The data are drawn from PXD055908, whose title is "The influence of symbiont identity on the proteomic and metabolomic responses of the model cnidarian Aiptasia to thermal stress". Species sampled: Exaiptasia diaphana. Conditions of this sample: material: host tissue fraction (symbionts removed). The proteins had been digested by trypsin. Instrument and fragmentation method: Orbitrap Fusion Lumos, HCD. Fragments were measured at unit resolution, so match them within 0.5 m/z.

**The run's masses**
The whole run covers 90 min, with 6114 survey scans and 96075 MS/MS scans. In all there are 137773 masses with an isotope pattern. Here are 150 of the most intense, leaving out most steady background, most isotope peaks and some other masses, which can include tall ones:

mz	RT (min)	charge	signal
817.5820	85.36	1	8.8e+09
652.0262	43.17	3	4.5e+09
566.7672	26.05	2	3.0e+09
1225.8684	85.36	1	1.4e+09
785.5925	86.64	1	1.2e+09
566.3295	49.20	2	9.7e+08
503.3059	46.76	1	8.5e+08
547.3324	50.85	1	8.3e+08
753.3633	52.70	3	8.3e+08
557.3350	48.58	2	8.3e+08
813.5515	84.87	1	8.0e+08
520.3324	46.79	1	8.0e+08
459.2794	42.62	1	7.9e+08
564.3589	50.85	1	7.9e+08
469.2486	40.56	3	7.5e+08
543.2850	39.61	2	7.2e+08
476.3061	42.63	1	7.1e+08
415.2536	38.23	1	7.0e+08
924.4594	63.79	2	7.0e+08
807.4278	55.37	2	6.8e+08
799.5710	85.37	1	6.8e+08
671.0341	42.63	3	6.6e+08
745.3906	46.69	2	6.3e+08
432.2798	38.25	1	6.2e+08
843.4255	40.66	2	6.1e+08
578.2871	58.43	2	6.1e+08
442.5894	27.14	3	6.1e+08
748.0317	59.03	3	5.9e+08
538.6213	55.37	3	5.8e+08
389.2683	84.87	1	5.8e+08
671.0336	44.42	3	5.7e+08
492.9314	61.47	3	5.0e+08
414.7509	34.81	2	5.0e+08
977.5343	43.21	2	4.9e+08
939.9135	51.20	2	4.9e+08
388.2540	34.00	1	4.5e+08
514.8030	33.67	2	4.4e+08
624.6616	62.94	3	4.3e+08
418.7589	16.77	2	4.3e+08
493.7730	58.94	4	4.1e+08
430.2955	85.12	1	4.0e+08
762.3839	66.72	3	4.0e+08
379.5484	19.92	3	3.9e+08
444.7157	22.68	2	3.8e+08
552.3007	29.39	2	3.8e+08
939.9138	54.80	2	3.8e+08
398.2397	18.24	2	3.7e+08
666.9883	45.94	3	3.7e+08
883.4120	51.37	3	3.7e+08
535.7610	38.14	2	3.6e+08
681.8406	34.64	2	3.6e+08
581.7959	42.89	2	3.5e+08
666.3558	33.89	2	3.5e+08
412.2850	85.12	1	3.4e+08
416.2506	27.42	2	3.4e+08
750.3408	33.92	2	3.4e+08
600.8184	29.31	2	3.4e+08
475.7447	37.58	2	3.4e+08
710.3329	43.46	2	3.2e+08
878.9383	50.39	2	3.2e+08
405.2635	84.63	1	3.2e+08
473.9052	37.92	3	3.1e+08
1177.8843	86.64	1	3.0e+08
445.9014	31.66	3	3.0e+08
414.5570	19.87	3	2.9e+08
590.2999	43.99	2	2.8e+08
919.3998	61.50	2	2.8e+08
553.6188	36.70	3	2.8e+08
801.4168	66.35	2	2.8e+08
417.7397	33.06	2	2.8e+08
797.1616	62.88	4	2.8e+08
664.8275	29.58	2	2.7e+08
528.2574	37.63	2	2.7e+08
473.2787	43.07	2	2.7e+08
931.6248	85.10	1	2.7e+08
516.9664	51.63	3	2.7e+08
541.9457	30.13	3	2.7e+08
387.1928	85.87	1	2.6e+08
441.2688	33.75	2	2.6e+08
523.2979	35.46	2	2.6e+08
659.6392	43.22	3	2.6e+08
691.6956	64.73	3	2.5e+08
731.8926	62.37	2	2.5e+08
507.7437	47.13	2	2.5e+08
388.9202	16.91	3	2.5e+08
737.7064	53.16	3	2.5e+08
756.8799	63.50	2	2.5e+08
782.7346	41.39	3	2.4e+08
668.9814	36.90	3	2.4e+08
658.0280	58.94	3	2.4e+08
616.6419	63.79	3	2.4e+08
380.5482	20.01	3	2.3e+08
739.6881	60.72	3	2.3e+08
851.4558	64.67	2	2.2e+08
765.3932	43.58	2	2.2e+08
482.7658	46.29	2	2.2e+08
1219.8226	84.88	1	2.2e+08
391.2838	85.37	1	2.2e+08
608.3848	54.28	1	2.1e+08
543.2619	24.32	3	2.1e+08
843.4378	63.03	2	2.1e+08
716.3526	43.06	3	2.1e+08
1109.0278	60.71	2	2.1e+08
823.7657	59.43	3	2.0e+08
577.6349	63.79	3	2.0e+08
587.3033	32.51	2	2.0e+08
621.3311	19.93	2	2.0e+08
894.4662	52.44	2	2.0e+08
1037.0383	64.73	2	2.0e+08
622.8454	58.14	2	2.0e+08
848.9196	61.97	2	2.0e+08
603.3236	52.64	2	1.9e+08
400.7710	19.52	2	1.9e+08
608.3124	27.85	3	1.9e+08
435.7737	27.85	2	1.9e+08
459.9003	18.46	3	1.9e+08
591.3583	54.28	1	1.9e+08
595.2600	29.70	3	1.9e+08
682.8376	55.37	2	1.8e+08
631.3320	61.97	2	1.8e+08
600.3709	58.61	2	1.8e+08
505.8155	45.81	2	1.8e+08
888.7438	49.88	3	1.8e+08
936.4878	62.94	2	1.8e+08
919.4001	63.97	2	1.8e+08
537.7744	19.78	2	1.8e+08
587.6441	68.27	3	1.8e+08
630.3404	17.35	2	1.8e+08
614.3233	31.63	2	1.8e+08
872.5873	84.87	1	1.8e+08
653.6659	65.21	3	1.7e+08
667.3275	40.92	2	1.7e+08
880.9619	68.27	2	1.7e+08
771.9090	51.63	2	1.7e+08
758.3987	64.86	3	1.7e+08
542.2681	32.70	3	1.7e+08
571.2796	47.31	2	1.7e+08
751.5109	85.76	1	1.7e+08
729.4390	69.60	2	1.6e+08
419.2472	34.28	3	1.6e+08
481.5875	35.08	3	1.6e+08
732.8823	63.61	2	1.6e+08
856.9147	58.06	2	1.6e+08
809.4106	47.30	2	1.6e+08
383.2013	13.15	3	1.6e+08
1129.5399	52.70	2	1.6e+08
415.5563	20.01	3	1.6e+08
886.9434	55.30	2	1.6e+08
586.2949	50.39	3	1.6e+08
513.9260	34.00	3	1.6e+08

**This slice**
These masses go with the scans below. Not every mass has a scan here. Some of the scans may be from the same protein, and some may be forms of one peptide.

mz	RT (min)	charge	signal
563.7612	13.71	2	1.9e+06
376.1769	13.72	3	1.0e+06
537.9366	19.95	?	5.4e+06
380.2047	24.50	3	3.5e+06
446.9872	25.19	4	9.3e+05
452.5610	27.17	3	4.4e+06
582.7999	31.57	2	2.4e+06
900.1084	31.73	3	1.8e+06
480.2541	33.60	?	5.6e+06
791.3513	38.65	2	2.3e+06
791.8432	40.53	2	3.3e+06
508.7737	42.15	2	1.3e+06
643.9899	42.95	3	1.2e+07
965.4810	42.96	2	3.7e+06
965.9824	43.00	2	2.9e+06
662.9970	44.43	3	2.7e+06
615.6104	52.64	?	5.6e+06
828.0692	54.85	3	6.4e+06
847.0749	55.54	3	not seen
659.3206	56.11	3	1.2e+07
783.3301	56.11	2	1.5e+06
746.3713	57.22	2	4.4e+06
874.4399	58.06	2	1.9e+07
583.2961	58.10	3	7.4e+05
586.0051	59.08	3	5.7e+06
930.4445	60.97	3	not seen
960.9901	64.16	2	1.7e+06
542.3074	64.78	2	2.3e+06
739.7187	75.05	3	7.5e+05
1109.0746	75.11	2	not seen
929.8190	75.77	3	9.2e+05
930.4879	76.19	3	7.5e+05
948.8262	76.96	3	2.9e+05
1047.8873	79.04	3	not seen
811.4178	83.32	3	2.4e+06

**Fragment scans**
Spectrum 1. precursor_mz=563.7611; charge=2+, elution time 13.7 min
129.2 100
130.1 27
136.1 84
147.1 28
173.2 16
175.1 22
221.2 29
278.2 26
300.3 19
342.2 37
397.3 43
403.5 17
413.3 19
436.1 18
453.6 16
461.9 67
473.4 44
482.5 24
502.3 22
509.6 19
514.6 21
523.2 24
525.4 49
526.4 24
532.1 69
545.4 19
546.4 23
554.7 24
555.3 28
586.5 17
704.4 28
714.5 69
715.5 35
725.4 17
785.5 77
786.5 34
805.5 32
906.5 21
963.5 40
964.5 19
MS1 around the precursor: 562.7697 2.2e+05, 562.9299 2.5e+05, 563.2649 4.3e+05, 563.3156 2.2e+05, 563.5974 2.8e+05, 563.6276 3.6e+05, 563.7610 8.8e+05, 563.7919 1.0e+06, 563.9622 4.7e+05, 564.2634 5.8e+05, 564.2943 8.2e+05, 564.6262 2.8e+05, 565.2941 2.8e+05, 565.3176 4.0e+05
Peak labels: {"y1-H2O": 129.2, "y1": 147.1, "b2": 221.2, "y5-H2O++": 300.3, "y7++": 403.5, "y9++": 482.5, "y4": 502.3, "prec-H2O++": 554.7, "y6": 704.4, "y7": 805.5, "y8": 906.5, "y9": 963.5, "y9 isotope": 964.5}
Peptide call: YGTTSDHFAK
Conf.: 99%

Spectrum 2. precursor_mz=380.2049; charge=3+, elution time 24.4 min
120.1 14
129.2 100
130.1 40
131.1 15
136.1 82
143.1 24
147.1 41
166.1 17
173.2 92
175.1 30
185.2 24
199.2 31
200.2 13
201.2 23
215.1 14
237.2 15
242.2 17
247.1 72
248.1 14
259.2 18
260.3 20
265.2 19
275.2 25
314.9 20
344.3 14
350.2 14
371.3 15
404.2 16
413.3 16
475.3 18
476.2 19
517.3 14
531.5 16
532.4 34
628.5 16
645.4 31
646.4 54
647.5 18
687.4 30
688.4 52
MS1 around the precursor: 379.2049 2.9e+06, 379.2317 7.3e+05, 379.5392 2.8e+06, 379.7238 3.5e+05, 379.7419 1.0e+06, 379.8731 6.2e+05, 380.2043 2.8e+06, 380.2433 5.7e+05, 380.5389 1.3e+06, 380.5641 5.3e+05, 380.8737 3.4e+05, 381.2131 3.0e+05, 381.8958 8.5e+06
Peak labels: {"y1-H2O": 129.2, "immonium Y": 136.1, "y1": 147.1, "y4+++": 173.2, "b4++": 247.1, "y4++": 259.2, "a2": 265.2, "y2": 275.2, "y3-NH3 or y6-H2O++": 371.3, "y4": 517.3, "y5": 646.4, "y5 isotope": 647.5}
Peptide call: EYSLEEIKK
Conf.: 75%

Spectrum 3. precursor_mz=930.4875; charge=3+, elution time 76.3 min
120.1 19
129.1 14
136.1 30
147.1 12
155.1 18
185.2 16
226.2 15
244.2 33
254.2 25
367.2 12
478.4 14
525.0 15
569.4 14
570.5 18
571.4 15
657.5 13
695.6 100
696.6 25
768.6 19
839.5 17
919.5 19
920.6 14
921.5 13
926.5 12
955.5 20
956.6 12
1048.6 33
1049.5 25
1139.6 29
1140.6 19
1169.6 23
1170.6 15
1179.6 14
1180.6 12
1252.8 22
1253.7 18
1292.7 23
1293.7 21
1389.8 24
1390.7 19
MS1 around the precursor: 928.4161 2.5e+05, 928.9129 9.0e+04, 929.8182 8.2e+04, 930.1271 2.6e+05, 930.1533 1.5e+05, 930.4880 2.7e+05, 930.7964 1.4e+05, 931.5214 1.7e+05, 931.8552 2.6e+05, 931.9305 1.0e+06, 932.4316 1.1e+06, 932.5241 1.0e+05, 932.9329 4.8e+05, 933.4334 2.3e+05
Peak labels: {"immonium F": 120.1, "y1-H2O": 129.1, "immonium Y": 136.1, "y1": 147.1, "y2-H2O": 226.2, "y2": 244.2, "b9++": 478.4, "y5-NH3": 569.4, "b11++": 570.5, "y6": 657.5, "y14++": 768.6, "y8": 919.5, "b9": 955.5, "b9 isotope": 956.6, "b11": 1139.6, "b11 isotope": 1140.6, "y10": 1169.6, "y10 isotope": 1170.6, "b12": 1252.8, "b12 isotope": 1253.7, "b14-NH3": 1389.8, "b14-NH3 isotope": 1390.7}
Peptide call: LDKVDPSEALAIPGVISYFDANDIPK picked at isotope +2
Conf.: 45%
Other contenders: IDKVDPSEALAIPGVISYFDANDIPK picked at isotope +2 (45%)
The I/L forms fit the peaks equally well.

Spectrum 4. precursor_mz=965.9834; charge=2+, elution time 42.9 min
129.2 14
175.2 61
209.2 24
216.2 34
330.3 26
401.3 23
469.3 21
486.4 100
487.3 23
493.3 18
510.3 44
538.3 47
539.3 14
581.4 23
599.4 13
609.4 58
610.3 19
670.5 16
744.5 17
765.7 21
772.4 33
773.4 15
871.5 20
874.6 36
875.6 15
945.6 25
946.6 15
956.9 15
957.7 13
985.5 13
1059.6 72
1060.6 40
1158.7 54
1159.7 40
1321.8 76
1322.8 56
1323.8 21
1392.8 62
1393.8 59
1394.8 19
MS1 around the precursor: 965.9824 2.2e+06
Peak labels: {"y1": 175.2, "b2": 216.2, "b3": 330.3, "b4": 401.3, "y4-NH3": 469.3, "y4": 486.4, "y4 isotope": 487.3, "b9++": 493.3, "a5": 510.3, "b5": 538.3, "b5 isotope": 539.3, "a6": 581.4, "y5": 599.4, "b6": 609.4, "b6 isotope": 610.3, "y6": 670.5, "a7": 744.5, "y14++": 765.7, "b7": 772.4, "b7 isotope": 773.4, "b8": 871.5, "y8": 874.6, "y8 isotope": 875.6, "y9": 945.6, "y9 isotope": 946.6, "prec-H2O++": 956.9, "b9": 985.5, "y10": 1059.6, "y10 isotope": 1060.6, "y11": 1158.7, "y11 isotope": 1159.7, "y12": 1321.8, "y12 isotope": 1322.8, "y13": 1392.8, "y13 isotope": 1393.8}
Peptide call: SQNAHAYVNAGFAIPVDR picked at isotope +1
Conf.: 99%

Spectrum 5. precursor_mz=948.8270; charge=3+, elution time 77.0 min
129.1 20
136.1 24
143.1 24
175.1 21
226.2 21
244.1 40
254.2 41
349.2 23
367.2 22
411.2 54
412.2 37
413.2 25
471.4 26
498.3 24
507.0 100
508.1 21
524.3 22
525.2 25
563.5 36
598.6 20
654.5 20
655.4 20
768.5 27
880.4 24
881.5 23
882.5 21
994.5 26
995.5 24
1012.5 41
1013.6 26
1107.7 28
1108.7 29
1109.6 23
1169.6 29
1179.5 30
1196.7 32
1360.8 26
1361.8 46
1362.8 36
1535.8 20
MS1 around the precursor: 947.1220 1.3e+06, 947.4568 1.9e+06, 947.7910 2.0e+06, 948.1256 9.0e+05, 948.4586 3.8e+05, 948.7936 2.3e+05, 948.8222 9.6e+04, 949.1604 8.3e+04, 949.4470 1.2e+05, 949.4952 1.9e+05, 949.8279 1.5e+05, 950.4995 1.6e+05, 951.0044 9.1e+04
Peak labels: {"y1-H2O": 129.1, "immonium Y": 136.1, "a1": 143.1, "y2-H2O": 226.2, "y2": 244.1, "b8++": 471.4, "b9++": 507.0, "b10++": 563.5, "y14++": 768.5, "b9-H2O": 994.5, "b9": 1012.5, "b9 isotope": 1013.6, "b10-H2O": 1107.7, "y10": 1169.6, "b11-NH3": 1179.5, "b11": 1196.7, "y14": 1535.8}
Peptide call: [+57.0215]-LDKVDPSEALAIPGVISYFDANDIPK
Conf.: 15%
Other contenders: [+57.0215]-IDKVDPSEALAIPGVISYFDANDIPK (15%)
The I/L forms fit the peaks equally well.

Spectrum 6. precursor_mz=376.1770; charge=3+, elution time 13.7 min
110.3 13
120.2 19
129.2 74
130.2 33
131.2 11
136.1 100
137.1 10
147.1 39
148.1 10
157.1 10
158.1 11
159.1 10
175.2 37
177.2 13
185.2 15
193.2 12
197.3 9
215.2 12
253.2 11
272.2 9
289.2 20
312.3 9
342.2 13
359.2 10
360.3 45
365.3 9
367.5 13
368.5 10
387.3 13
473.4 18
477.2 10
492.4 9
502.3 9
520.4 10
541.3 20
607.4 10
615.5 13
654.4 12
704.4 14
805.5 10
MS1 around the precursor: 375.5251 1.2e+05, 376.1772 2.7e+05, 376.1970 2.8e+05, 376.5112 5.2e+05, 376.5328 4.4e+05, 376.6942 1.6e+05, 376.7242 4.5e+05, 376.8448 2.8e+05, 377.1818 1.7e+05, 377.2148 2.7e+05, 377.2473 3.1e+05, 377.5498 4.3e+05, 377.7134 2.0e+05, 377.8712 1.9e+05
Same neutral mass as scan 1, at another charge and at about the same time. Recurring here: scan 1's y1, y4, y6 and y7.
Peak labels: {"immonium F": 120.2, "y1-H2O": 129.2, "immonium Y": 136.1, "y1": 147.1, "a2": 193.2, "y3": 365.3, "y4": 502.3, "y6": 704.4, "y7": 805.5}
Peptide call: YGTTSDHFAK
Conf.: 98%

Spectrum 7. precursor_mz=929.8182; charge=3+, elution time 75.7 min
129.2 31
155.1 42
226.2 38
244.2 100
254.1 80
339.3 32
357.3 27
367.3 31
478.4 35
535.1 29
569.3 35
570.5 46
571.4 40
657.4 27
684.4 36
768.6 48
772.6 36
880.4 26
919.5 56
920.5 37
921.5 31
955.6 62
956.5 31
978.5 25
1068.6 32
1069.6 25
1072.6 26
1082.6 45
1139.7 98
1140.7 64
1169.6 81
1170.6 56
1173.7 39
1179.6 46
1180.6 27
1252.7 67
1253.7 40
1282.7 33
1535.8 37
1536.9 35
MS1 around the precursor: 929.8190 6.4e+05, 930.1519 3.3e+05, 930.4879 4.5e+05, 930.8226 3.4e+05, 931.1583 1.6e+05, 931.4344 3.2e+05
Peak labels: {"y1-H2O": 129.2, "y2-H2O": 226.2, "y2": 244.2, "y3-H2O or b3-H2O": 339.3, "y3 or b3": 357.3, "b9++": 478.4, "b10++": 535.1, "b11++": 570.5, "y6": 657.4, "y14++": 768.6, "y7": 772.6, "y8": 919.5, "y8 isotope": 920.5, "b9": 955.6, "b9 isotope": 956.5, "b10": 1068.6, "b10 isotope": 1069.6, "y9": 1082.6, "b11": 1139.7, "b11 isotope": 1140.7, "y10": 1169.6, "y10 isotope": 1170.6, "b12": 1252.7, "b12 isotope": 1253.7, "y11": 1282.7, "y14": 1535.8, "y14 isotope": 1536.9}
Peptide call: LDKVDPSEALAIPGVISYFDANDIPK
Conf.: 50%
Other contenders: IDKVDPSEALAIPGVISYFDANDIPK (50%)
The I/L forms fit the peaks equally well.

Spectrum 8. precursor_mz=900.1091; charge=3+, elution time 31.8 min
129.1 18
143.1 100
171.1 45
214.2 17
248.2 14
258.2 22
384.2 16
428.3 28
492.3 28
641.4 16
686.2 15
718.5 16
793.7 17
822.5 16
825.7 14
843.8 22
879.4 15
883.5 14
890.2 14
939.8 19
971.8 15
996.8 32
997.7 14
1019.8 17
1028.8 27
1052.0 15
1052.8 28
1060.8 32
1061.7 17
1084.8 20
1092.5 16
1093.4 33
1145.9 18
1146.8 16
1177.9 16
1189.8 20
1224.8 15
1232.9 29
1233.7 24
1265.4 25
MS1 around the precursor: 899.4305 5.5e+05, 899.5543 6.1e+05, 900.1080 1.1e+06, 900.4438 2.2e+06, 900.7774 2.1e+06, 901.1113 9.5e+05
Peak labels: {"y1-H2O": 129.1, "a2": 143.1, "b2": 171.1, "y2": 248.2, "b3": 258.2, "b5-H2O": 384.2, "y4": 492.3, "y17+++": 686.2, "y14++": 825.7, "y22+++": 843.8, "y15++": 890.2, "y16++": 971.8, "y17++": 1028.8, "y18++": 1092.5, "y20++": 1177.9}
Peptide call: AVSSGIQNYESKPDRYPISNPM[+15.9949]TK
Conf.: 90%

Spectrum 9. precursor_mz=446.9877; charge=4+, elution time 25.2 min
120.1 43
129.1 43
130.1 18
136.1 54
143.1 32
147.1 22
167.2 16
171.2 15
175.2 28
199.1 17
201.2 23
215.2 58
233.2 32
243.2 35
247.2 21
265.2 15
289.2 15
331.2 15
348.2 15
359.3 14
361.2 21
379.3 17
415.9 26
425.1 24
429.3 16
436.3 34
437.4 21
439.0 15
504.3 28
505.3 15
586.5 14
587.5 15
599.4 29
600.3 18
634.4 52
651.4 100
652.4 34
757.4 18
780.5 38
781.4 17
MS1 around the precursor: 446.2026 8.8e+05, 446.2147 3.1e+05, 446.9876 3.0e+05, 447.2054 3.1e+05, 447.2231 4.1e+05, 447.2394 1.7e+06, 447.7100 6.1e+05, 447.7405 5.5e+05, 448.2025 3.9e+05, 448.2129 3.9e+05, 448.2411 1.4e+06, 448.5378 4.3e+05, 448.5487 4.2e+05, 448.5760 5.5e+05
Peak labels: nothing assigned
Peptide call: no peptide assigned

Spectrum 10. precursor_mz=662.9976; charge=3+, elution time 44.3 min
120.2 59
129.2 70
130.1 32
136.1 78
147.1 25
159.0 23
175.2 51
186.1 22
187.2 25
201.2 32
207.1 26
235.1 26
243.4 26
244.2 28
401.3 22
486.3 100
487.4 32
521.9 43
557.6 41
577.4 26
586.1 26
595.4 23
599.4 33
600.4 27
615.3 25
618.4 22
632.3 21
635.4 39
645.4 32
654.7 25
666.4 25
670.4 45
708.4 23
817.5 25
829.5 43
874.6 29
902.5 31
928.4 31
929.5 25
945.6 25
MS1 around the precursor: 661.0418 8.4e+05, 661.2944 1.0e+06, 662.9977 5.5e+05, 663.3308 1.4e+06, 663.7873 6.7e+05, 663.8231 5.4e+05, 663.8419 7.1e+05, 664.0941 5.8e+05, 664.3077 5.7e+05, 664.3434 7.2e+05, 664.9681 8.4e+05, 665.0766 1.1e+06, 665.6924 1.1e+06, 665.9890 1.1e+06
Peak labels: {"immonium F": 120.2, "immonium Y": 136.1, "y1": 175.2, "b4": 401.3, "y4": 486.3, "y4 isotope": 487.4, "b9++": 521.9, "b10++": 557.6, "b11++": 586.1, "b5": 595.4, "y5": 599.4, "b6": 666.4, "y6": 670.4, "y7": 817.5, "y15++ or b7": 829.5, "y8": 874.6, "b8": 928.4, "y9": 945.6}
Peptide call: SQNAH[+57.0215]AYVNAGFAIPVDR
Conf.: 55%
Other contenders: [+57.0215]-SQNAHAYVNAGFAIPVDR (35%)
The doubt is over which residue is modified.

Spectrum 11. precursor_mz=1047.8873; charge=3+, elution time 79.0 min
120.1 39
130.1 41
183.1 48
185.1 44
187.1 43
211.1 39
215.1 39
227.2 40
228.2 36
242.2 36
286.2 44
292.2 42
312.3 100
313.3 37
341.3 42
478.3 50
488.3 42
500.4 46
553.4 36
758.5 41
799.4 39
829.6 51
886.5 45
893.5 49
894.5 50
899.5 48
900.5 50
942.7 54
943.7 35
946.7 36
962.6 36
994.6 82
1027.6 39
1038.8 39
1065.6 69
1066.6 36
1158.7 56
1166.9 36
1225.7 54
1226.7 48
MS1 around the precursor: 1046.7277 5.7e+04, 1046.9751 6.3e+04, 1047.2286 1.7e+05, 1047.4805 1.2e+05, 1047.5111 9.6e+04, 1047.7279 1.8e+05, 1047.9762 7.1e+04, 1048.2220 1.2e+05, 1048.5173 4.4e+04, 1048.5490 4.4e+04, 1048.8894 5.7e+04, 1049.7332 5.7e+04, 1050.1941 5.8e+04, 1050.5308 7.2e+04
Peak labels: {"immonium F": 120.1, "b2": 185.1, "y4": 478.3, "y9": 893.5, "b9-H2O": 899.5, "b9-NH3": 900.5, "y10": 994.6, "b19++": 1038.8, "y11": 1065.6, "y11 isotope": 1066.6, "y12": 1225.7, "y12 isotope": 1226.7}
Peptide call: ALYQLGLTGIPIYNVNNAC[+57.0215]ATGSSALFLAK picked at isotope +1
Conf.: 60%

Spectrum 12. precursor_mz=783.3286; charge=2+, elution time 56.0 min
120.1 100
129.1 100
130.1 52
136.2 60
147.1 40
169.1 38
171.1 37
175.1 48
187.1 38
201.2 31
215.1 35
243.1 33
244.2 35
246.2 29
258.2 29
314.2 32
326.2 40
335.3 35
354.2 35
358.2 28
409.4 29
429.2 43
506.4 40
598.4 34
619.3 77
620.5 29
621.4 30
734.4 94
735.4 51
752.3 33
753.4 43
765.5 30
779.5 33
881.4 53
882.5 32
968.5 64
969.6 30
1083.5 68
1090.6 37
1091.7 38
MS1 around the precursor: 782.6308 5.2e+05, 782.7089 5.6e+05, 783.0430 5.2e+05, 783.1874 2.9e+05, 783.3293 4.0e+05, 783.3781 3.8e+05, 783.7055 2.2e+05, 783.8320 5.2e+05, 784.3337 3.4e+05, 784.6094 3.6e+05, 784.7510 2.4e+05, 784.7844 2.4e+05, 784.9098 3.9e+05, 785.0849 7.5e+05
Peak labels: {"immonium F": 120.1, "y1": 175.1, "a3": 326.2, "y2": 335.3, "b3": 354.2, "b5": 598.4, "y5": 619.3, "y5 isotope": 620.5, "y6": 734.4, "y6 isotope": 735.4, "y7": 881.4, "y7 isotope": 882.5, "y8": 968.5, "y8 isotope": 969.6, "y9": 1083.5}
Peptide call: [-17.0265]-QEIEDSFDGNIC[+57.0215]R
Conf.: 99%

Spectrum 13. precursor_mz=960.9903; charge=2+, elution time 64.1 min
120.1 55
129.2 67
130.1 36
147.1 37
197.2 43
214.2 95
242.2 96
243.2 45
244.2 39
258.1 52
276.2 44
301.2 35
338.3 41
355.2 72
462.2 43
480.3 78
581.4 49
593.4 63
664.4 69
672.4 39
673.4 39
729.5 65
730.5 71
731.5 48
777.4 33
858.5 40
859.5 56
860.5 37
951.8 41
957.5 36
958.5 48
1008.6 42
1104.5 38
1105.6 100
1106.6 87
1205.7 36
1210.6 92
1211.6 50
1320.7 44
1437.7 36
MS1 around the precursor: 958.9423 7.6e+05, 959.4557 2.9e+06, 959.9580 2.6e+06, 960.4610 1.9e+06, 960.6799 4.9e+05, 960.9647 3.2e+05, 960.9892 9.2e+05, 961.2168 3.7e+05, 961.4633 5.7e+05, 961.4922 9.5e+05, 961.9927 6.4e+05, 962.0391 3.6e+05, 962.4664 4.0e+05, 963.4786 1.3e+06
Peak labels: {"immonium F": 120.1, "y1-H2O": 129.2, "y1": 147.1, "a2": 214.2, "b2": 242.2, "y2": 276.2, "b3-NH3": 338.3, "b3": 355.2, "y4": 480.3, "y5": 593.4, "y6": 664.4, "y7": 777.4, "prec-H2O++": 951.8, "y9": 1008.6, "y11": 1210.6, "y11 isotope": 1211.6, "y14": 1437.7}
Peptide call: QLIEGGISDC[+57.0215]ALALGFEK
Conf.: 99%

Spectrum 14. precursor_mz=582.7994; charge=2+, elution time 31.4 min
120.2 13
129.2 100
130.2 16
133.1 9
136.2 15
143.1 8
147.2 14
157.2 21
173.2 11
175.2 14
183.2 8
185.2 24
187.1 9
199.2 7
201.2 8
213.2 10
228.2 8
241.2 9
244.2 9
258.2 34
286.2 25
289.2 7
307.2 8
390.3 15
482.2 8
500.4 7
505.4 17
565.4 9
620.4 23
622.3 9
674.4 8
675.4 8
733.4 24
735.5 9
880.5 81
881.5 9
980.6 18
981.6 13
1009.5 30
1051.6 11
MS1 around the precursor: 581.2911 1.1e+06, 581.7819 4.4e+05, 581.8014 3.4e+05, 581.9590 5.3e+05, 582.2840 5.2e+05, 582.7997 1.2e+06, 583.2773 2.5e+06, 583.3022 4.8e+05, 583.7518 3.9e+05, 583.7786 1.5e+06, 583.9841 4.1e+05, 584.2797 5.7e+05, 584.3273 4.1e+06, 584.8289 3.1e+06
Peak labels: {"y1-H2O": 129.2, "y1": 147.2, "a2": 157.2, "b2": 185.2, "a3": 244.2, "y2-H2O": 289.2, "y2": 307.2, "y5": 622.3, "y6": 735.5, "y9": 980.6, "y9 isotope": 981.6, "y10": 1051.6}
Peptide call: IASSALSDIC[+57.0215]K
Conf.: 99%

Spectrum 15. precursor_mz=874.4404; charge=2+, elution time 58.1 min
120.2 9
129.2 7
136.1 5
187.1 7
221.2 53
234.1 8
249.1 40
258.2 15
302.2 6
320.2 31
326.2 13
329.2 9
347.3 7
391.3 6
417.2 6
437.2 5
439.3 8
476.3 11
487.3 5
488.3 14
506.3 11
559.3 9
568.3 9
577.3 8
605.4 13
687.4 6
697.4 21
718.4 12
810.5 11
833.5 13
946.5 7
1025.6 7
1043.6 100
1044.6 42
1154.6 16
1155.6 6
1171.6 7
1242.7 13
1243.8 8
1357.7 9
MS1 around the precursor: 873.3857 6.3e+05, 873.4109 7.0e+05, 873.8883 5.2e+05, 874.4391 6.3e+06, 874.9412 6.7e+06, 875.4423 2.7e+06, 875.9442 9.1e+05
Peak labels: {"immonium F": 120.2, "y1-H2O": 129.2, "a2": 221.2, "y2": 234.1, "b2": 249.1, "b3-H2O": 302.2, "b3": 320.2, "y3-H2O": 329.2, "y3": 347.3, "b4": 391.3, "y4": 476.3, "b5-H2O": 488.3, "b5": 506.3, "b6-H2O": 559.3, "b6": 577.3, "y5": 605.4, "b7-H2O": 687.4, "y6": 718.4, "y7": 833.5, "y8": 946.5, "y9-H2O": 1025.6, "y9": 1043.6, "y9 isotope": 1044.6, "y10-NH3": 1154.6, "y10-NH3 isotope": 1155.6, "y10": 1171.6, "y11": 1242.7, "y11 isotope": 1243.8, "y12": 1357.7}
Peptide call: TFAADAQPIDIEELSK
Conf.: 99%

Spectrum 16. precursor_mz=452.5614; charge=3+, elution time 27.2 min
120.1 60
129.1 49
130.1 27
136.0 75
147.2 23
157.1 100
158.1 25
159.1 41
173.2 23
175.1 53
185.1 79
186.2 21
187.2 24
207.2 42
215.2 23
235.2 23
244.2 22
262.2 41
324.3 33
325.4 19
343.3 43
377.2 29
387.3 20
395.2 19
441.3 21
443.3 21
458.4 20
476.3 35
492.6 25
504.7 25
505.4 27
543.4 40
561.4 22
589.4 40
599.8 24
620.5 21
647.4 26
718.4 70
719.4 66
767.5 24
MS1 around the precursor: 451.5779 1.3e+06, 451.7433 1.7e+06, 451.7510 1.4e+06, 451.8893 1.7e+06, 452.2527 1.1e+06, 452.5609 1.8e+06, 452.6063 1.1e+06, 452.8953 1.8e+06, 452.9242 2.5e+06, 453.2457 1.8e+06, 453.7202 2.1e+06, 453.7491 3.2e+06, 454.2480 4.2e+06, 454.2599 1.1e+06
Peak labels: {"immonium Y": 136.0, "y1-H2O": 157.1, "y1": 175.1, "a2": 207.2, "b2": 235.2, "a4": 377.2, "y3": 387.3, "y4": 458.4, "b5 or y9++": 476.3, "y10++": 504.7, "y11++": 561.4, "b6": 589.4, "y7": 767.5}
Peptide call: AYIGALGDHAPDR
Conf.: 99%

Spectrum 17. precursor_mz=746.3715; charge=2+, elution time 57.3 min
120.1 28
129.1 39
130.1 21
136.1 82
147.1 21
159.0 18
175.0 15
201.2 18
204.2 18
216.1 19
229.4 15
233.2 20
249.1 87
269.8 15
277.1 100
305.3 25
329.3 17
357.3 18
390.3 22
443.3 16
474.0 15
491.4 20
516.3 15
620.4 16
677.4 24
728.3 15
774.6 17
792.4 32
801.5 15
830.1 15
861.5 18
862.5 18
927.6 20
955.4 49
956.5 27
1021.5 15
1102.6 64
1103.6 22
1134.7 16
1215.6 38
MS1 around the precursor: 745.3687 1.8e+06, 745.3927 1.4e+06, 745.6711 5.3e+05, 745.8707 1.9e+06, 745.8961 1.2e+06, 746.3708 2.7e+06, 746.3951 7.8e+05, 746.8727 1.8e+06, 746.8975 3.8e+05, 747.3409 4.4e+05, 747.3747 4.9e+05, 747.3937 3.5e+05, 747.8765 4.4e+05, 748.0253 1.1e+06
Peak labels: {"immonium F": 120.1, "y1-H2O": 129.1, "immonium Y": 136.1, "y1": 147.1, "y2": 204.2, "a2": 249.1, "b2": 277.1, "y3": 305.3, "b3": 390.3, "y5": 491.4, "y6": 620.4, "y7": 677.4, "y8": 792.4, "y9": 955.4, "y9 isotope": 956.5, "y10": 1102.6, "y10 isotope": 1103.6, "y11": 1215.6}
Peptide call: LYLFYDGESVTGK
Conf.: 99%

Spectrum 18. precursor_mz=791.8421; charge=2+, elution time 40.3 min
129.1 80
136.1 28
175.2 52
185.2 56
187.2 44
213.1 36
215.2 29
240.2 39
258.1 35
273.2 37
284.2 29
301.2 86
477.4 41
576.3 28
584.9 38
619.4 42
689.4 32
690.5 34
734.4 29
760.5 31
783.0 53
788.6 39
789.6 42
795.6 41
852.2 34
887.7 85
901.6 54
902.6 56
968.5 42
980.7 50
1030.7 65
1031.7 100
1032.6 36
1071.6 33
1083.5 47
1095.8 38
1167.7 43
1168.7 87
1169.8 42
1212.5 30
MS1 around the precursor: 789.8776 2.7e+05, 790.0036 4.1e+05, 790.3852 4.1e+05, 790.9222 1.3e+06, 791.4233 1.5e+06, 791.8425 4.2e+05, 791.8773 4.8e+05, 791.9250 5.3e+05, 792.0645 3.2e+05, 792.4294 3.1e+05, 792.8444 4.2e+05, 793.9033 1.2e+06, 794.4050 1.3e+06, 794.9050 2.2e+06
Compared with scan 12, the neutral mass is about 17.03 Da heavier. Recurring here: scan 12's y1, y5, y6, y8 and y9.
Peak labels: {"y1": 175.2, "b2-H2O": 240.2, "b2": 258.1, "y5": 619.4, "y6": 734.4, "prec-H2O++": 783.0, "y8": 968.5, "y9": 1083.5, "y10": 1212.5}
Peptide call: QEIEDSFDGNIC[+57.0215]R
Conf.: 99%

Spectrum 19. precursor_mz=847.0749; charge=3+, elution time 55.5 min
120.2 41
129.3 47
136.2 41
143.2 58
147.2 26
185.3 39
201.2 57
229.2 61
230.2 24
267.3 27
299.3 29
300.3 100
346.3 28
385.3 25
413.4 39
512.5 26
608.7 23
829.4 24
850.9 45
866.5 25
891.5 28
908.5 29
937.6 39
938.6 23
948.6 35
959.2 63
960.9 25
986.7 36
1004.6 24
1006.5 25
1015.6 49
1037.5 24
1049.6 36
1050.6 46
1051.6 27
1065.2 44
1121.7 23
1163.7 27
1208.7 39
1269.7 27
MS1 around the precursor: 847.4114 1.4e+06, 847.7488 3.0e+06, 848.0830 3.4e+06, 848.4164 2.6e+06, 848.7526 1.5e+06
Peak labels: {"immonium F": 120.2, "y1-H2O": 129.3, "a1": 143.2, "y1": 147.2, "b2": 299.3, "y7": 866.5, "y8": 937.6, "y8 isotope": 938.6, "y19++": 960.9, "y9": 1050.6, "y9 isotope": 1051.6, "y10 or b10": 1163.7}
Peptide call: [+57.0215]-LQC[+57.0215]C[+57.0215]PTSDGSAAAILASEEFVKK
Conf.: 40%

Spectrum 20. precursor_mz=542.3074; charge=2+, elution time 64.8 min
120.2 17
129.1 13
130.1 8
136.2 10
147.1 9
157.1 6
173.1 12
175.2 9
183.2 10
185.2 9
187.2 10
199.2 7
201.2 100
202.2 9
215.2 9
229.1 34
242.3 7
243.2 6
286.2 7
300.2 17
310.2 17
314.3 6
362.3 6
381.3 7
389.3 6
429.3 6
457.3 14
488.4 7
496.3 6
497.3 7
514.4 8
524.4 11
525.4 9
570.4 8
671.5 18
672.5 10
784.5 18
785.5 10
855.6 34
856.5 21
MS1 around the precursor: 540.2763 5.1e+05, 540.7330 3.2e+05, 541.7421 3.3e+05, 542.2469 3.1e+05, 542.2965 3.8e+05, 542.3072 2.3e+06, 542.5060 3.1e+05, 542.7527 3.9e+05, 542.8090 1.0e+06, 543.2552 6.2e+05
Peak labels: {"immonium F": 120.2, "y1-H2O": 129.1, "immonium Y": 136.2, "y1": 147.1, "a2": 201.2, "b2": 229.1, "b3": 300.2, "y2": 310.2, "y3": 457.3, "b5-H2O": 496.3, "b5-NH3": 497.3, "b5": 514.4, "y4": 570.4, "y5": 671.5, "y5 isotope": 672.5, "y6": 784.5, "y6 isotope": 785.5, "y7": 855.6, "y7 isotope": 856.5}
Peptide call: DLALTLFYK
Conf.: 99%

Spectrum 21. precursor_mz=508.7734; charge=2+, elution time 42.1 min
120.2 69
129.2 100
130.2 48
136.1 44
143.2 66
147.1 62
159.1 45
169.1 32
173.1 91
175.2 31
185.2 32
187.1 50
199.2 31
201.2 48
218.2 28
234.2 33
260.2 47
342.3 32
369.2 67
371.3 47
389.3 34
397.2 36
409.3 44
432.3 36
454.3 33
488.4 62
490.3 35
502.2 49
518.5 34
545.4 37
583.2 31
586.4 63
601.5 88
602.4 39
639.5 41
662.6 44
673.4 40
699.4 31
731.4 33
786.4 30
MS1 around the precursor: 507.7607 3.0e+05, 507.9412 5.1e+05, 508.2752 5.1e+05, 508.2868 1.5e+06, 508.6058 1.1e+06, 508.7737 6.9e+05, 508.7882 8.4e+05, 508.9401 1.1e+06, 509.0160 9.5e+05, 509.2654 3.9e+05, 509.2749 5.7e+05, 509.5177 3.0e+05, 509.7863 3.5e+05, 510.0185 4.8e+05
Peak labels: {"y1": 147.1, "b2-H2O": 169.1, "b2": 187.1, "y2": 218.2, "y4": 432.3, "y5": 545.4, "y6": 731.4}
Peptide call: EGVWIVDAK
Conf.: 98%

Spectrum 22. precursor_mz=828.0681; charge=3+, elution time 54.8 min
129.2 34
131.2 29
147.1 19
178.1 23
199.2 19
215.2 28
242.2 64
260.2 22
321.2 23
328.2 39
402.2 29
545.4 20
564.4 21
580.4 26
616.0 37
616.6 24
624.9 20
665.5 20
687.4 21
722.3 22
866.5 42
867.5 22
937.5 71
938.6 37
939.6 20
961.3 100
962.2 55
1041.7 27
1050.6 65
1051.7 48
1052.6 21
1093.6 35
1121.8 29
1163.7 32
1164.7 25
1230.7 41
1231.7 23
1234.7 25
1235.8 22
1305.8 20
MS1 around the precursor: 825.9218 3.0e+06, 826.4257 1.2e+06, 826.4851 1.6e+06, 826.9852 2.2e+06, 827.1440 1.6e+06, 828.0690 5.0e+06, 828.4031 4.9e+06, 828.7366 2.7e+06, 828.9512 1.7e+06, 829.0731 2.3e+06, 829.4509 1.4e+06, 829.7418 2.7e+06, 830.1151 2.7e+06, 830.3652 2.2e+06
Peak labels: {"y1-H2O": 129.2, "y1": 147.1, "b2": 242.2, "b3": 402.2, "b11-H2O++": 580.4, "b12-H2O++": 616.0, "b12++": 624.9, "y7": 866.5, "y7 isotope": 867.5, "y8": 937.5, "y8 isotope": 938.6, "y19++": 961.3, "y9": 1050.6, "y9 isotope": 1051.7, "y10": 1163.7, "y10 isotope": 1164.7, "y11": 1234.7, "y11 isotope": 1235.8, "y12": 1305.8}
Peptide call: LQC[+57.0215]C[+57.0215]PTSDGSAAAILASEEFVKK
Conf.: 99%

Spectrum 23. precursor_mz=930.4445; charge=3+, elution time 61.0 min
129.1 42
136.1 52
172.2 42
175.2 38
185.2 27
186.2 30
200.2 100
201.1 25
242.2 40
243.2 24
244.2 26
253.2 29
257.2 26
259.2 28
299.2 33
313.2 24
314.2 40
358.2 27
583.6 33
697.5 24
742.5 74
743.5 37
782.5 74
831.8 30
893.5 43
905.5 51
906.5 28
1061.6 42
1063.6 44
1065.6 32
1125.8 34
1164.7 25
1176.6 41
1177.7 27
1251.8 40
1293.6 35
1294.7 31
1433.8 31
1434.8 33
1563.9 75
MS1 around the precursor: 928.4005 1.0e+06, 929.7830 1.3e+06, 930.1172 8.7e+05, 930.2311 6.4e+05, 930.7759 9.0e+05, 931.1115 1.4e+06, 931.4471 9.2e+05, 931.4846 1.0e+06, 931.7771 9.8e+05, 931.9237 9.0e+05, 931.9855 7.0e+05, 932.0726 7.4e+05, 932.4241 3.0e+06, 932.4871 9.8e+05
Peak labels: {"immonium Y": 136.1, "y1": 175.2, "y3-H2O++": 185.2, "y2-NH3 or b6++": 257.2, "y6": 742.5, "y6 isotope": 743.5, "y21+++": 831.8, "y7": 905.5, "y7 isotope": 906.5, "y8": 1065.6, "y10": 1293.6, "y10 isotope": 1294.7}
Peptide call: AEPGSALHEYINTINNC[+57.0215]YPEEIVR
Conf.: 90%

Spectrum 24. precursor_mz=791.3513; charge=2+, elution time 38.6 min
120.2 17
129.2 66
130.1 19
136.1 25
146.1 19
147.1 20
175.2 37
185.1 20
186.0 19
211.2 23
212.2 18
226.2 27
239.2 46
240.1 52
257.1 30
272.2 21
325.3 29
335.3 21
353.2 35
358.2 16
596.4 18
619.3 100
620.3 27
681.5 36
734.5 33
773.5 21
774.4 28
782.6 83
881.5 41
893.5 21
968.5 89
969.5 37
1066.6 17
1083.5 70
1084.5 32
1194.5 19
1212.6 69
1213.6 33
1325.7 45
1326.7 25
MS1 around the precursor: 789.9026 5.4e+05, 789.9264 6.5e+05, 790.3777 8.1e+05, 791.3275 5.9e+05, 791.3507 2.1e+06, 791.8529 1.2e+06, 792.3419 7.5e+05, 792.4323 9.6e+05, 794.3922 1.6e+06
Peak labels: {"immonium F": 120.2, "y1": 175.2, "b2-H2O": 239.2, "b2-NH3": 240.1, "b2": 257.1, "y2": 335.3, "b3-NH3": 353.2, "b5-H2O": 596.4, "y5": 619.3, "y5 isotope": 620.3, "y6": 734.5, "prec-H2O++": 782.6, "y7": 881.5, "y8": 968.5, "y8 isotope": 969.5, "y9": 1083.5, "y9 isotope": 1084.5, "y10-H2O": 1194.5, "y10": 1212.6, "y10 isotope": 1213.6, "y11": 1325.7, "y11 isotope": 1326.7}
Peptide call: QQIEDSFDGNIC[+57.0215]R
Conf.: 99%

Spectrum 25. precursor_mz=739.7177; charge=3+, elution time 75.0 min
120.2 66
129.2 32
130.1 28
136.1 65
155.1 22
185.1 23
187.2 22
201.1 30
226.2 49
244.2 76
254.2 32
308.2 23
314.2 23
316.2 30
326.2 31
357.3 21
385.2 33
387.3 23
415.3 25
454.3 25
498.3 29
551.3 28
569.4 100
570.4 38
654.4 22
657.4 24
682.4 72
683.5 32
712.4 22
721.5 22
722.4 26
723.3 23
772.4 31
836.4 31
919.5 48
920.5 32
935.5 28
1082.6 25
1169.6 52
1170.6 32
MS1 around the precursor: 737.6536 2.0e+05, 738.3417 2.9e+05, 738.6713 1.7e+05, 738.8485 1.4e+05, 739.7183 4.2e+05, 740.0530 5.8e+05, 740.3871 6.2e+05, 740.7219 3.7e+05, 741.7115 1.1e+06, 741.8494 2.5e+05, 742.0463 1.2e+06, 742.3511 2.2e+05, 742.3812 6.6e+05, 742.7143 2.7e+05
Peak labels: {"immonium F": 120.2, "y1-H2O": 129.2, "immonium Y": 136.1, "b2": 185.1, "y2-H2O": 226.2, "y2": 244.2, "b3": 314.2, "y3": 357.3, "b4": 385.2, "y4-H2O": 454.3, "b5": 498.3, "b6-H2O": 551.3, "b6": 569.4, "b6 isotope": 570.4, "a7": 654.4, "y6": 657.4, "b7": 682.4, "b7 isotope": 683.5, "y7": 772.4, "b9": 836.4, "y8": 919.5, "y8 isotope": 920.5, "b10": 935.5, "y9": 1082.6, "y10": 1169.6, "y10 isotope": 1170.6}
Peptide call: PSEALAIPGVISYFDANDIPK
Conf.: 99%

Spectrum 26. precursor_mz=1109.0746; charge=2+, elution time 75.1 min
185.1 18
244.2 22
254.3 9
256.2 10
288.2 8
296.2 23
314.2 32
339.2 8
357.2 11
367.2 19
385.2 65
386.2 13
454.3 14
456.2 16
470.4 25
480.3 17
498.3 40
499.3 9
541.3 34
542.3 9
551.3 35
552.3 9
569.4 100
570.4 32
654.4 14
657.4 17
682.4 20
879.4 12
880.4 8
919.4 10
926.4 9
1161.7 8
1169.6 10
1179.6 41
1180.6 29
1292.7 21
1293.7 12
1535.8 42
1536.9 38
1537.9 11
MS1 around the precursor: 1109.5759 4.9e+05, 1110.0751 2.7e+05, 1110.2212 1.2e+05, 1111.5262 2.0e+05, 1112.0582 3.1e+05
Same neutral mass as scan 25, in a different charge state and at about the same time. Shared peaks include scan 25's b4, b5, b6, b7, y2, y6, y8 and y10.
Peak labels: {"b2": 185.1, "y2": 244.2, "b3-H2O": 296.2, "b3": 314.2, "y3-H2O": 339.2, "a4 or y3": 357.2, "b4-H2O": 367.2, "b4": 385.2, "b4 isotope": 386.2, "y4-H2O": 454.3, "a5": 470.4, "b5-H2O": 480.3, "b5": 498.3, "b5 isotope": 499.3, "a6": 541.3, "b6-H2O": 551.3, "b6-H2O isotope": 552.3, "b6": 569.4, "b6 isotope": 570.4, "a7": 654.4, "y6": 657.4, "b7": 682.4, "y8": 919.4, "y10": 1169.6, "y14": 1535.8, "y14 isotope": 1536.9}
Peptide call: PSEALAIPGVISYFDANDIPK
Conf.: 98%

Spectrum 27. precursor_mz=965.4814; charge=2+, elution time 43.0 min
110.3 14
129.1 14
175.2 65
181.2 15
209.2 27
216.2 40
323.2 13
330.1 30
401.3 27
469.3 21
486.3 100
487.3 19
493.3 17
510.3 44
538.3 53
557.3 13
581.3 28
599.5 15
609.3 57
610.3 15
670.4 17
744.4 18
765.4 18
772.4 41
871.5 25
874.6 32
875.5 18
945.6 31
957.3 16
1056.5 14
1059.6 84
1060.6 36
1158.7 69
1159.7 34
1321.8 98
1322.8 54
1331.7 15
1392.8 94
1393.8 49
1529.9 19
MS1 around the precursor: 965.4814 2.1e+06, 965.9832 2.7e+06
Peak labels: {"immonium H": 110.3, "y1": 175.2, "b2": 216.2, "b3": 330.1, "b4": 401.3, "y4-NH3": 469.3, "y4": 486.3, "y4 isotope": 487.3, "b9++": 493.3, "a5": 510.3, "b5": 538.3, "b11++": 557.3, "a6": 581.3, "y5": 599.5, "b6": 609.3, "b6 isotope": 610.3, "y6": 670.4, "a7": 744.4, "y14++": 765.4, "b7": 772.4, "b8": 871.5, "y8": 874.6, "y8 isotope": 875.5, "y9": 945.6, "prec-NH3++": 957.3, "b10": 1056.5, "y10": 1059.6, "y10 isotope": 1060.6, "y11": 1158.7, "y11 isotope": 1159.7, "y12": 1321.8, "y12 isotope": 1322.8, "b13": 1331.7, "y13": 1392.8, "y13 isotope": 1393.8, "y14": 1529.9}
Peptide call: SQNAHAYVNAGFAIPVDR
Conf.: 99%

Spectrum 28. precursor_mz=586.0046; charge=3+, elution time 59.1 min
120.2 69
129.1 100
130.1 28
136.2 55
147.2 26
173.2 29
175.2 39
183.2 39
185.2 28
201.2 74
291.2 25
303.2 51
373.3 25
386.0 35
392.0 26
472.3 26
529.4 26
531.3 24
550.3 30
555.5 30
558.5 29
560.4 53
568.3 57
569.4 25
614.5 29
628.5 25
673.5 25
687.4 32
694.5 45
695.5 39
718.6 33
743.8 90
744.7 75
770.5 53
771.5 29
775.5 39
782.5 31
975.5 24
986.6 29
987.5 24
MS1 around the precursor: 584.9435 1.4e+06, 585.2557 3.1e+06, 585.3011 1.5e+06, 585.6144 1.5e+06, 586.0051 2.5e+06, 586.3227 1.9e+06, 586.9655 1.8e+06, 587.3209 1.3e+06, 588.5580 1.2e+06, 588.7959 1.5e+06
Peak labels: {"immonium F": 120.2, "y1-H2O": 129.1, "y1": 147.2, "a2": 173.2, "b2-H2O": 183.2, "b2": 201.2, "y3": 291.2, "y8++": 386.0, "y6": 560.4, "y7": 673.5, "b6-NH3": 687.4, "y8": 770.5, "y8 isotope": 771.5, "b7": 775.5, "b9": 986.6}
Peptide call: VTFLKDAPNPLGVLGSK
Conf.: 90%

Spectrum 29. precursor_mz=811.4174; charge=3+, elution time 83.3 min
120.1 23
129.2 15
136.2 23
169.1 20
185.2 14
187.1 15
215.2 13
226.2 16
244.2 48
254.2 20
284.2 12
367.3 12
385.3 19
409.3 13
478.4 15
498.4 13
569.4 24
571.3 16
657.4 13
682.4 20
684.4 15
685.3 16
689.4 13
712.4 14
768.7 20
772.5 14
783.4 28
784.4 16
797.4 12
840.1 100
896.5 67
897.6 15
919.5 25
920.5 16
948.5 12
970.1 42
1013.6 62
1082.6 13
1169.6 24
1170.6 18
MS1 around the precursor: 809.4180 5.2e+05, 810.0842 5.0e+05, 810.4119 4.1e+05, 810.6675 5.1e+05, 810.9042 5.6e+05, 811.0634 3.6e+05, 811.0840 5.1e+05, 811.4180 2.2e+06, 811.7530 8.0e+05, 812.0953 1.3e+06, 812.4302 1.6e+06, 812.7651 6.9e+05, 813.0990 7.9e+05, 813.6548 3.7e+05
Peak labels: {"immonium F": 120.1, "y1-H2O": 129.2, "immonium Y": 136.2, "a2": 187.1, "b2": 215.2, "y2-H2O": 226.2, "y2": 244.2, "a3": 284.2, "y5-NH3": 569.4, "a6": 571.3, "y6": 657.4, "y12-H2O++": 682.4, "a7": 684.4, "b7": 712.4, "y14++": 768.7, "y7": 772.5, "b8": 783.4, "b8 isotope": 784.4, "b9": 896.5, "b9 isotope": 897.6, "y8": 919.5, "y8 isotope": 920.5, "y9": 1082.6, "y10": 1169.6, "y10 isotope": 1170.6}
Peptide call: VDPSEALAIPGVISYFDANDIPK picked at isotope +1
Conf.: 90%

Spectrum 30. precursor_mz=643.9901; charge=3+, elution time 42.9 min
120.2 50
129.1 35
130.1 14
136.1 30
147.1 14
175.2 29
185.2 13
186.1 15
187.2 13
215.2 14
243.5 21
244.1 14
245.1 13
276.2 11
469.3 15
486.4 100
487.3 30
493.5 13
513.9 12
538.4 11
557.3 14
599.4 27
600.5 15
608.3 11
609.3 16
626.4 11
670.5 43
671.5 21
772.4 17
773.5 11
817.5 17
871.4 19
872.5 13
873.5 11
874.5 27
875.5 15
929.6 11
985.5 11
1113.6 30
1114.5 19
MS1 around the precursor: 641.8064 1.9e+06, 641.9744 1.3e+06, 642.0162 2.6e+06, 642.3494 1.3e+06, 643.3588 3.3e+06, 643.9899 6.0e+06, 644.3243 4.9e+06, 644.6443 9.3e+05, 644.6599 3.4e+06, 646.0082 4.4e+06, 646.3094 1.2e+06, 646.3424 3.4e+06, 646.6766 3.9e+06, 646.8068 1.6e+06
Same neutral mass as scan 27, at another charge and at about the same time. Shared peaks include scan 27's b8, b9++, b11++, y1, y4, y5, y6 and y8.
Peak labels: {"immonium F": 120.2, "immonium Y": 136.1, "y1": 175.2, "y4-NH3": 469.3, "y4": 486.4, "y4 isotope": 487.3, "b9++": 493.5, "b5": 538.4, "b11++": 557.3, "y5": 599.4, "b6": 609.3, "y6": 670.5, "y6 isotope": 671.5, "b7": 772.4, "b7 isotope": 773.5, "y7": 817.5, "b8": 871.4, "b8 isotope": 872.5, "y8": 874.5, "y8 isotope": 875.5, "b9": 985.5, "b11": 1113.6, "b11 isotope": 1114.5}
Peptide call: SQNAHAYVNAGFAIPVDR
Conf.: 99%

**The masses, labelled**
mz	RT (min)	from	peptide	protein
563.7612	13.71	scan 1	YGTTSDHFAK	Sterol carrier protein 2 (A0A913X1P3)
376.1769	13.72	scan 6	YGTTSDHFAK	Sterol carrier protein 2 (A0A913X1P3)
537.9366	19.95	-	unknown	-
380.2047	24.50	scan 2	EYSLEEIKK (uncertain)	Sterol carrier protein 2 (A0A913X1P3), if the peptide is right
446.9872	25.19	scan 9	unknown	-
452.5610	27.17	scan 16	AYIGALGDHAPDR	FAD-binding PCMH-type domain-containing protein (A0A913X1S1)
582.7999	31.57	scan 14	IASSALSDIC[+57.0215]K	Sperm-associated antigen 6 (A0A913XEV6)
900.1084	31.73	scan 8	AVSSGIQNYESKPDRYPISNPM[+15.9949]TK	FAD-binding PCMH-type domain-containing protein (A0A913X1S1)
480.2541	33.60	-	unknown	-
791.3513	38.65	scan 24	QQIEDSFDGNIC[+57.0215]R	FAD-binding PCMH-type domain-containing protein (A0A913X1S1)
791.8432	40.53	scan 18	QEIEDSFDGNIC[+57.0215]R	FAD-binding PCMH-type domain-containing protein (A0A913X1S1) (or a close relative)
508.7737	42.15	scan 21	EGVWIVDAK	Sterol carrier protein 2 (A0A913X1P3)
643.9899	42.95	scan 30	SQNAHAYVNAGFAIPVDR	FAD-binding PCMH-type domain-containing protein (A0A913X1S1)
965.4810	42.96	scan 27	SQNAHAYVNAGFAIPVDR	FAD-binding PCMH-type domain-containing protein (A0A913X1S1)
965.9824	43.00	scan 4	SQNAHAYVNAGFAIPVDR picked at isotope +1	FAD-binding PCMH-type domain-containing protein (A0A913X1S1)
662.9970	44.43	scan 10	SQNAH[+57.0215]AYVNAGFAIPVDR (site uncertain)	FAD-binding PCMH-type domain-containing protein (A0A913X1S1)
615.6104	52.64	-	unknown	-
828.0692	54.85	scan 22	LQC[+57.0215]C[+57.0215]PTSDGSAAAILASEEFVKK	Sterol carrier protein 2 (A0A913X1P3)
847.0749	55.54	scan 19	[+57.0215]-LQC[+57.0215]C[+57.0215]PTSDGSAAAILASEEFVKK (only a guess)	Sterol carrier protein 2 (A0A913X1P3), if the peptide is right
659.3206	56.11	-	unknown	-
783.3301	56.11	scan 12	[-17.0265]-QEIEDSFDGNIC[+57.0215]R	FAD-binding PCMH-type domain-containing protein (A0A913X1S1) (or a close relative)
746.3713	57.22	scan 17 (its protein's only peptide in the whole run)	LYLFYDGESVTGK	Uncharacterized protein (A0A913XAT4) (rests on one peptide)
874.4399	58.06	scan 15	TFAADAQPIDIEELSK	FAD-binding PCMH-type domain-containing protein (A0A913X1S1)
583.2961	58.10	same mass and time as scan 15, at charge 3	TFAADAQPIDIEELSK	FAD-binding PCMH-type domain-containing protein (A0A913X1S1)
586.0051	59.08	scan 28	VTFLKDAPNPLGVLGSK	FAD-binding PCMH-type domain-containing protein (A0A913X1S1)
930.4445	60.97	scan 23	AEPGSALHEYINTINNC[+57.0215]YPEEIVR	Sperm-associated antigen 6 (A0A913XEV6)
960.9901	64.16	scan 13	QLIEGGISDC[+57.0215]ALALGFEK	Sterol carrier protein 2 (A0A913X1P3)
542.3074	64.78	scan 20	DLALTLFYK	FAD-binding PCMH-type domain-containing protein (A0A913X1S1)
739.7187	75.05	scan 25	PSEALAIPGVISYFDANDIPK	FAD-binding PCMH-type domain-containing protein (A0A913X1S1)
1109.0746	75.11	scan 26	PSEALAIPGVISYFDANDIPK	FAD-binding PCMH-type domain-containing protein (A0A913X1S1)
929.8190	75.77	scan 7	LDKVDPSEALAIPGVISYFDANDIPK (I or L uncertain)	FAD-binding PCMH-type domain-containing protein (A0A913X1S1)
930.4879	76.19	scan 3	LDKVDPSEALAIPGVISYFDANDIPK picked at isotope +2 (I or L uncertain)	FAD-binding PCMH-type domain-containing protein (A0A913X1S1)
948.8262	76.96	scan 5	[+57.0215]-LDKVDPSEALAIPGVISYFDANDIPK (only a guess)	FAD-binding PCMH-type domain-containing protein (A0A913X1S1), if the peptide is right
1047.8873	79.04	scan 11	ALYQLGLTGIPIYNVNNAC[+57.0215]ATGSSALFLAK picked at isotope +1 (uncertain)	Sterol carrier protein 2 (A0A913X1P3), if the peptide is right
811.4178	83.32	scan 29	VDPSEALAIPGVISYFDANDIPK picked at isotope +1	FAD-binding PCMH-type domain-containing protein (A0A913X1S1)

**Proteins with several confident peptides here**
- Scans 1, 6, 13, 21 and 22: 4 peptides of Sterol carrier protein 2 (A0A913X1P3). These scans cover residues 97-114, 165-174, 213-235 and 458-466 of its 536 residues. Scans 2, 11 and 19 may belong here too.
- Scans 3, 4, 7, 8, 10, 12, 15, 16, 18, 20, 24, 25, 26, 27, 28, 29 and 30: 11 peptides of FAD-binding PCMH-type domain-containing protein (A0A913X1S1). These scans cover residues 166-178, 191-206, 414-431, 502-523, 536-559, 597-622 and 1221-1237 of its 1309 residues. 1 of the peptides could also come from a close relative. Scan 5 may belong here too.
- Scans 14 and 23: 2 peptides of Sperm-associated antigen 6 (A0A913XEV6). These scans cover residues 186-196 and 464-487 of its 508 residues.